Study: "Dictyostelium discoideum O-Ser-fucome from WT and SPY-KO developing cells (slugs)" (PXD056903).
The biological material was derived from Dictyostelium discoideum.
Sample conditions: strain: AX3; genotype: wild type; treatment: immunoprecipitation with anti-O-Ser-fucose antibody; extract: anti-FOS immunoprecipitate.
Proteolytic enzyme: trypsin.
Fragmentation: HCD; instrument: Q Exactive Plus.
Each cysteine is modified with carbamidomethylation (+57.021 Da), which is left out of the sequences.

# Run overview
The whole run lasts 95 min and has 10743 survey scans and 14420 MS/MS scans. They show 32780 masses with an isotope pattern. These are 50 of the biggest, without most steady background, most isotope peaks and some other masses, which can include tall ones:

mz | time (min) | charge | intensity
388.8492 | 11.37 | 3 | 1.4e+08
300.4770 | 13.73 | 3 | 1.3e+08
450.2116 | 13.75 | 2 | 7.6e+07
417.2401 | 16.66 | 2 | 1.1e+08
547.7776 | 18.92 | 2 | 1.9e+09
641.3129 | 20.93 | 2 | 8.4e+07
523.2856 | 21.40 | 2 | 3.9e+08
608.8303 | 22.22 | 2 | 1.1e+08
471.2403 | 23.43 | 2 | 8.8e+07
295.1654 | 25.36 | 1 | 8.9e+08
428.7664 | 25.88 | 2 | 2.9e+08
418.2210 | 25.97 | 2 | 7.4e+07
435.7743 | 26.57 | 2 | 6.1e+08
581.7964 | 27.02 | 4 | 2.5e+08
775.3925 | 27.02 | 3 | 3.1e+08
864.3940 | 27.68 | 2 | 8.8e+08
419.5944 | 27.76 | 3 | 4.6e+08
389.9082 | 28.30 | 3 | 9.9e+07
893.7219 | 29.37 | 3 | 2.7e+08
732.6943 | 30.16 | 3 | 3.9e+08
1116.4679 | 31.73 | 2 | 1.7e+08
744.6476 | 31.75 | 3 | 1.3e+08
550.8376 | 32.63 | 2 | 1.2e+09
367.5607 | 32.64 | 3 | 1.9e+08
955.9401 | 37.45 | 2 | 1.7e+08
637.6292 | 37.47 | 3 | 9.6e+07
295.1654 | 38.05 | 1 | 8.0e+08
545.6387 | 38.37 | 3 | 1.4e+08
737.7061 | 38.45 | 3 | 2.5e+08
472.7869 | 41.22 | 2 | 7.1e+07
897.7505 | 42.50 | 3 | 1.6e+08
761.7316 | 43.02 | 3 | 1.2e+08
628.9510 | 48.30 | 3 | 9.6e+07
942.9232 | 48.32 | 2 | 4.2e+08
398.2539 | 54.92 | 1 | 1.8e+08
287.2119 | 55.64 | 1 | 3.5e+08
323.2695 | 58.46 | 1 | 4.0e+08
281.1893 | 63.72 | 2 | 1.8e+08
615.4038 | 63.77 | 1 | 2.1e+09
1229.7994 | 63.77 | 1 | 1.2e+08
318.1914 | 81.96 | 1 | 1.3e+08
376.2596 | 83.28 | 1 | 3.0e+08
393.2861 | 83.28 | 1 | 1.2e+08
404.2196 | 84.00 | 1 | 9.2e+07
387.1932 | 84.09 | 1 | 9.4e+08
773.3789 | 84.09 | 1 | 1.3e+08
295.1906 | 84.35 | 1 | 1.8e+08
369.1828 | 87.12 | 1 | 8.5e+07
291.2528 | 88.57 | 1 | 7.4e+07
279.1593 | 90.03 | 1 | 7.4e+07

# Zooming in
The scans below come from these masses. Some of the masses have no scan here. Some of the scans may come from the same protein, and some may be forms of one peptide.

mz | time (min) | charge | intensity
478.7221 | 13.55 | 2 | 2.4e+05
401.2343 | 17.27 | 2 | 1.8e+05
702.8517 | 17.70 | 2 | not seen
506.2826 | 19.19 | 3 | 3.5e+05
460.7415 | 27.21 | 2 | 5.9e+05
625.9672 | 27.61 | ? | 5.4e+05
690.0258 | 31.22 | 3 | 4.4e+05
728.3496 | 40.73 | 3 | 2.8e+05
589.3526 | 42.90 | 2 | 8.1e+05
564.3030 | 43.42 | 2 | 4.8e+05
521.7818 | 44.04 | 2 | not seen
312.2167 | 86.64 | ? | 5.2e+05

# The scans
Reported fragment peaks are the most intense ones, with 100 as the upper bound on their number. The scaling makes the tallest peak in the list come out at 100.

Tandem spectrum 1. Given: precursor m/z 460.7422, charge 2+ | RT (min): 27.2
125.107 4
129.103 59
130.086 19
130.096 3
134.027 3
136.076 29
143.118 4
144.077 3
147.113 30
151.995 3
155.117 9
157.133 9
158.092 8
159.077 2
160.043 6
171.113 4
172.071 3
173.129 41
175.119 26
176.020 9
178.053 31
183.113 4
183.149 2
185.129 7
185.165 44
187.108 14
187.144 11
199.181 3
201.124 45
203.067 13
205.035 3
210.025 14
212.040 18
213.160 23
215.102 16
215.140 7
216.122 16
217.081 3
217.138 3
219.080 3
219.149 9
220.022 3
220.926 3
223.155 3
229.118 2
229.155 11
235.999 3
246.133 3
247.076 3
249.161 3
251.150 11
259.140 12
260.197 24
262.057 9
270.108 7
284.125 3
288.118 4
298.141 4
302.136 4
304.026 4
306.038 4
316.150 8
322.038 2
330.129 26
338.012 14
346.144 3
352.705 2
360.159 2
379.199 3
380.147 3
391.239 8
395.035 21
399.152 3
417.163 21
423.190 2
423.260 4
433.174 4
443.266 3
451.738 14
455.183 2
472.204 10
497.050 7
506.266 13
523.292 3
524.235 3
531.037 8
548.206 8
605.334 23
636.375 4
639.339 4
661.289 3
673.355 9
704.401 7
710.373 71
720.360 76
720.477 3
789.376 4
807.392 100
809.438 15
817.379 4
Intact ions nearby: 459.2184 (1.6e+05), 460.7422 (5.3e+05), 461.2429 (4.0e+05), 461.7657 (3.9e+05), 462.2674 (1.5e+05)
Best hit: LSDVDMIK
Reliability: 0.99
Peak annotations: 129.103 y1-H2O, 130.086 y1-NH3, 147.113 y1, 173.129 a2, 183.113 b2-H2O, 201.124 b2, 260.197 y2, 284.125 int(SDV-H2O), 298.141 b3-H2O, 302.136 int(SDV), 316.150 b3, 330.129 int(DVD), 346.144 int(VDM), 360.159 int(DMI), 391.239 y3, 417.163 int(SDVD), 451.738 precursor-H2O(2+), 506.266 y4, 605.334 y5, 661.289 b6, 720.360 y6, 789.376 y7-H2O, 807.392 y7

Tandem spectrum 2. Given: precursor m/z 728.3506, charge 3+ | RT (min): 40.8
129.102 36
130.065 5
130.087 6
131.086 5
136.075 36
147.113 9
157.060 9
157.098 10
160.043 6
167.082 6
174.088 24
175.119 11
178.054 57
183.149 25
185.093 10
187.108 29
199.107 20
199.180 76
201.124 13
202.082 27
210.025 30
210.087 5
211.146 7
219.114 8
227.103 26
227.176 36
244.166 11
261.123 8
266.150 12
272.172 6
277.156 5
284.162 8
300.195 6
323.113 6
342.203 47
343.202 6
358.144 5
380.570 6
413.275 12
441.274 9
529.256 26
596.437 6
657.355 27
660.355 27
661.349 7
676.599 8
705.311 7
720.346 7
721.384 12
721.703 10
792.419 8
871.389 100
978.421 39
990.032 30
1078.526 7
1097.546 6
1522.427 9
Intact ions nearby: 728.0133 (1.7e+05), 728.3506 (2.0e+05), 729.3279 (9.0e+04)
Best hit: LIDVPEMNYFSTDKPCPR at M+1
Reliability: 0.90
Peak annotations: 136.075 immonium Y, 175.119 y1, 199.107 int(PE-CO), 199.180 a2, 227.103 int(PE), 227.176 b2, 272.172 y2, 342.203 b3, 358.144 int(PEM), 413.275 a4, 441.274 b4, 529.256 y4, 657.355 y5, 871.389 y14(2+)

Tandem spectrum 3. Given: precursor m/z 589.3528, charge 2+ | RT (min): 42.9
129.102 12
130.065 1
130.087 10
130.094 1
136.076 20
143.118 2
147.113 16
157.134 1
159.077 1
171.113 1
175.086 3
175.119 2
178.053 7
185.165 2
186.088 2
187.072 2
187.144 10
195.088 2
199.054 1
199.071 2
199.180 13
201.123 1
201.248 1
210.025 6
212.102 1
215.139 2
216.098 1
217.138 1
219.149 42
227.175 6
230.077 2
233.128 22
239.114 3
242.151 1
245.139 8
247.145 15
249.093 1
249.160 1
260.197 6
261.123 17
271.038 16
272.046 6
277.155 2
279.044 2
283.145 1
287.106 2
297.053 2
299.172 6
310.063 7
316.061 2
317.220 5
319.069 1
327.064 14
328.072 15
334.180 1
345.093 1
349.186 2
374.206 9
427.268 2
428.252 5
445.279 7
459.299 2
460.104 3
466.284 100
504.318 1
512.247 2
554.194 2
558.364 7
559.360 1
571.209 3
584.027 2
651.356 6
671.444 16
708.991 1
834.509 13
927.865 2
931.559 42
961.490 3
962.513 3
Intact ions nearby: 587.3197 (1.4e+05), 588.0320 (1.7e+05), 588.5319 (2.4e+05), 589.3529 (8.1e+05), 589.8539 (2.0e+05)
Best hit: FVPYLIQGIK
Reliability: 0.99
Peak annotations: 129.102 y1-H2O, 130.087 y1-NH3, 136.076 immonium Y, 143.118 int(GI-CO), 147.113 y1, 171.113 int(GI), 186.088 int(QG), 199.180 int(LI-CO), 219.149 a2, 227.175 int(LI), 233.128 int(PY-CO), 242.151 int(IQ), 247.145 b2, 249.160 int(YL-CO), 260.197 y2, 261.123 int(PY), 277.155 int(YL), 299.172 int(IQG), 317.220 y3, 374.206 int(PYL), 427.268 y4-H2O, 428.252 y4-NH3, 445.279 y4, 466.284 y8(2+), 558.364 y5, 671.444 y6, 834.509 y7, 931.559 y8

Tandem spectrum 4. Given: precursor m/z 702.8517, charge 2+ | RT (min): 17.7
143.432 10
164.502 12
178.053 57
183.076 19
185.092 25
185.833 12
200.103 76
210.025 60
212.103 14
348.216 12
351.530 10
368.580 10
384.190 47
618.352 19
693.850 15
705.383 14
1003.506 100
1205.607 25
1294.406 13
Best hit: AQTTPNSSPSLSSK
Reliability: 0.90
Peak annotations: 183.076 b2-NH3, 185.092 int(SP), 200.103 b2, 212.103 int(PN), 384.190 b4-H2O, 618.352 y6, 693.850 precursor-H2O(2+), 705.383 y7, 1003.506 y10, 1205.607 y12

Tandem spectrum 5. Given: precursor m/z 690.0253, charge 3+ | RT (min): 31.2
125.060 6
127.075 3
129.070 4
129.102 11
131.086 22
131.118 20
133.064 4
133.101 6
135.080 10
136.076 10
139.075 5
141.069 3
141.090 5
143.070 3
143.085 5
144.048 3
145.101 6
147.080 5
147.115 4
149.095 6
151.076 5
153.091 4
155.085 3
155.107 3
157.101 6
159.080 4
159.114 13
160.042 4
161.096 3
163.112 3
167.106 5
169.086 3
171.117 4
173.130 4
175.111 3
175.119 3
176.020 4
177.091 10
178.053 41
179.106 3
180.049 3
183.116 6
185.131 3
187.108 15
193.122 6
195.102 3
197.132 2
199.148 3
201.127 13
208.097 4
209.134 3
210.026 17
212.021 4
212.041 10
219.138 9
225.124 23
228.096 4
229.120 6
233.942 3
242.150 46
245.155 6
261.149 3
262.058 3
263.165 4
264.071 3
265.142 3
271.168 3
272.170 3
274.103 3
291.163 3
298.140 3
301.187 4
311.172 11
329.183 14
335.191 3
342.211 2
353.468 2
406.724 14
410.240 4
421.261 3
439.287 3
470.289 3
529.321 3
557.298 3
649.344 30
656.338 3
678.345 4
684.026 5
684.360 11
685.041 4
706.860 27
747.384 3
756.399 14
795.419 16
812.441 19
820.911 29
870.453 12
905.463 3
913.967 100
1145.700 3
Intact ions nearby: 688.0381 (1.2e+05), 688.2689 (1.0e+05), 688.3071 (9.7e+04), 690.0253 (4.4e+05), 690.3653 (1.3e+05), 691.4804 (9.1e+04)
Best hit: LQSVEVDGSEVIPGETRPR
Reliability: 0.99
Peak annotations: 159.114 int(SV-CO), 175.119 y1, 187.108 int(SV), 225.124 b2-NH3, 229.120 int(VE), 242.150 b2, 272.170 y2, 274.103 int(GSE), 301.187 a3, 311.172 b3-H2O, 329.183 b3, 406.724 y7(2+), 410.240 b4-H2O, 529.321 y4, 557.298 b5, 649.344 y12(2+), 684.026 precursor-H2O(3+), 684.360 precursor-NH3(3+), 706.860 y13(2+), 747.384 y14-H2O(2+), 756.399 y14(2+), 795.419 y7-NH3, 812.441 y7, 820.911 y15(2+), 870.453 y16(2+), 905.463 y17-NH3(2+), 913.967 y17(2+)

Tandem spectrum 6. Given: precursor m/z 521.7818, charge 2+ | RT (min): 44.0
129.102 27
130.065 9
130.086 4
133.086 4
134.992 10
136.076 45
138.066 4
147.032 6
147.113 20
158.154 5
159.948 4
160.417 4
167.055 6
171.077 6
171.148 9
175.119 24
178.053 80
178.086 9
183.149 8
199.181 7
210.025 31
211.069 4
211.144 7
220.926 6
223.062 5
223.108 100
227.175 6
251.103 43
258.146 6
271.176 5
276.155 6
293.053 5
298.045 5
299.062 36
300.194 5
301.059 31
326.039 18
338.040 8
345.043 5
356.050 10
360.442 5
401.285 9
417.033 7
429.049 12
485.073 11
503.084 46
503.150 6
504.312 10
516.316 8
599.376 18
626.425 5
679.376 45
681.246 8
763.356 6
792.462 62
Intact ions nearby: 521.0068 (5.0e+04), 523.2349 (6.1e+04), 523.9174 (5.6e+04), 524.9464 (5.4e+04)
Best hit: SYLYDLLR
Reliability: 0.98
Peak annotations: 136.076 immonium Y, 175.119 y1, 223.108 a2, 251.103 b2, 271.176 y2-NH3, 401.285 y3, 516.316 y4, 679.376 y5, 792.462 y6

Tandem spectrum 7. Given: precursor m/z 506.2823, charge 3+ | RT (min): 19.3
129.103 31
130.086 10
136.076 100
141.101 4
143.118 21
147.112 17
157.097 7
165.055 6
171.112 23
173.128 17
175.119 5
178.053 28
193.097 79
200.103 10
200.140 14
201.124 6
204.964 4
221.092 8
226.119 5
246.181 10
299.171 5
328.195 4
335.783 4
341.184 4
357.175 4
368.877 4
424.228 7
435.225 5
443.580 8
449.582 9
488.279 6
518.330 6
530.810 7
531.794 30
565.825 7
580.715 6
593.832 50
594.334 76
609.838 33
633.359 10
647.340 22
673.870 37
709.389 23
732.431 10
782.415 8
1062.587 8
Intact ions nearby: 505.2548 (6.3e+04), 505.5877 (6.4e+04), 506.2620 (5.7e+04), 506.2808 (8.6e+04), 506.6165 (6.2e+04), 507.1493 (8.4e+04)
Best hit: VAQGVSGSVVDKGSVK
Reliability: 0.99
Peak annotations: 129.103 y1-H2O, 130.086 y1-NH3, 143.118 a2, 147.112 y1, 171.112 b2, 246.181 y2, 299.171 b3, 449.582 y14(3+), 488.279 y10(2+), 518.330 y5, 531.794 y11(2+), 609.838 y13(2+), 633.359 y6, 673.870 y14(2+), 709.389 y15(2+), 732.431 y7, 1062.587 y11

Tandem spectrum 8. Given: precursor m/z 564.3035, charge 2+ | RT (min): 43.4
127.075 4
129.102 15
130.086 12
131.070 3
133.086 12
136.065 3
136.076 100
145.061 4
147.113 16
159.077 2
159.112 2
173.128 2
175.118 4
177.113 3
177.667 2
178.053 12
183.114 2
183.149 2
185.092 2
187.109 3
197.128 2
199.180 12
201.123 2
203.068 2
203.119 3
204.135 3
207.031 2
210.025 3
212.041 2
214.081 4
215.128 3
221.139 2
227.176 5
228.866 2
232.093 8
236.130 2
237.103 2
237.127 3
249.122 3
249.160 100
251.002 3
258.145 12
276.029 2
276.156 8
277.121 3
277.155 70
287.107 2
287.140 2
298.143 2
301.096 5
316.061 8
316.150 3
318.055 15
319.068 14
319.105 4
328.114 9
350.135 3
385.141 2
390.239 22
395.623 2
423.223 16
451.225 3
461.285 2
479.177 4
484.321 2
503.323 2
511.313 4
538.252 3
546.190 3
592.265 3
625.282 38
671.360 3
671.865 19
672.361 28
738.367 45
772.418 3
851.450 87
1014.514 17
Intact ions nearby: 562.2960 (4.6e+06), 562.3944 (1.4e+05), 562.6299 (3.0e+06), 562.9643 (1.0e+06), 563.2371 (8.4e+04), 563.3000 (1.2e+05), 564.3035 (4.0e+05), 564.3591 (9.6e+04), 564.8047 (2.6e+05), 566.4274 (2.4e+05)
Best hit: LYLLSDFEK
Reliability: 0.99
Peak annotations: 129.102 y1-H2O, 130.086 y1-NH3, 136.076 immonium Y, 147.113 y1, 173.128 int(LS-CO), 183.114 int(LS-H2O), 199.180 int(LL-CO), 201.123 int(LS), 203.068 int(SD), 227.176 int(LL), 249.160 a2, 258.145 y2-H2O, 276.156 y2, 277.155 b2, 316.150 int(LSD), 350.135 int(SDF), 390.239 b3, 423.223 y3, 479.177 int(SDFE), 503.323 b4, 538.252 y4, 625.282 y5, 738.367 y6, 851.450 y7, 1014.514 y8

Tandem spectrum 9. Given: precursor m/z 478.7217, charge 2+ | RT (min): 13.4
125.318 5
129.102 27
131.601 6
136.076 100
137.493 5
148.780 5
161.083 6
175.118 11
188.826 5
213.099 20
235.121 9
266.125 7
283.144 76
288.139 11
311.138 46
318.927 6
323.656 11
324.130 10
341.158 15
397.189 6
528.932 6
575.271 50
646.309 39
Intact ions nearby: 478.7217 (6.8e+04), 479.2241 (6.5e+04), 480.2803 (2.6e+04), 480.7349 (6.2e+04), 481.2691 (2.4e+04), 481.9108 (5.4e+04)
Best hit: no confident match

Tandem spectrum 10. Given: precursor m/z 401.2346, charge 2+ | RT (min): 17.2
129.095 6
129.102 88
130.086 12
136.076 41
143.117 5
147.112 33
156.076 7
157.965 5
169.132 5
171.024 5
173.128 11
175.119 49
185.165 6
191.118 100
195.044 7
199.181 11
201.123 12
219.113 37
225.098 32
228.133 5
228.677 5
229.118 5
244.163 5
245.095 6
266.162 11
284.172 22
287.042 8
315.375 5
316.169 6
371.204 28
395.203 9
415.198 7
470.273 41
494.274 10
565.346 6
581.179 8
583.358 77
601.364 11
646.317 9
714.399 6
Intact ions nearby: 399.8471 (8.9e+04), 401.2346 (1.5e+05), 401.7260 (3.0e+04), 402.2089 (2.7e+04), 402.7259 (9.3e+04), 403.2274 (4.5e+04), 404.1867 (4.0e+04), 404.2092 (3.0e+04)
Best hit: AFLVSHK
Reliability: 0.90
Peak annotations: 129.102 y1-H2O, 130.086 y1-NH3, 147.112 y1, 191.118 a2, 219.113 b2, 225.098 int(SH), 266.162 y2-H2O, 284.172 y2, 371.204 y3, 470.273 y4, 565.346 y5-H2O, 583.358 y5

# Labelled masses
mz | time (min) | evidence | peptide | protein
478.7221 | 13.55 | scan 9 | unknown | -
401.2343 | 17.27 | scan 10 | AFLVSHK | Protein phosphatase 2C-related protein (Q54MU8)
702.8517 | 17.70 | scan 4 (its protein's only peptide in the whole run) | AQTTPNSSPSLSSK | mybQ (rests on one peptide)
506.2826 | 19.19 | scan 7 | VAQGVSGSVVDKGSVK | impdh
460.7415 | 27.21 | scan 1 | LSDVDMIK | impdh
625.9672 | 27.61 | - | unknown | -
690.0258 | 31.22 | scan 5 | LQSVEVDGSEVIPGETRPR | fcsA
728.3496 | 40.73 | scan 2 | LIDVPEMNYFSTDKPCPR at M+1 | fcsA
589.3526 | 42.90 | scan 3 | FVPYLIQGIK | impdh
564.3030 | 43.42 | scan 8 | LYLLSDFEK | fcsA
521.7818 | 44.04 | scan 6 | SYLYDLLR | gtr2
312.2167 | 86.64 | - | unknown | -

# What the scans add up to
- Scans 1, 3 and 7: 3 peptides of Inosine-5'-monophosphate dehydrogenase (impdh, Q54QQ0). These scans cover residues 133-140, 440-455 and 457-466 of its 515 residues.
- Scans 2, 5 and 8: 3 peptides of Fatty acyl-CoA synthetase A (fcsA, Q55DR6). These scans cover residues 19-37, 206-214 and 449-466 of its 667 residues.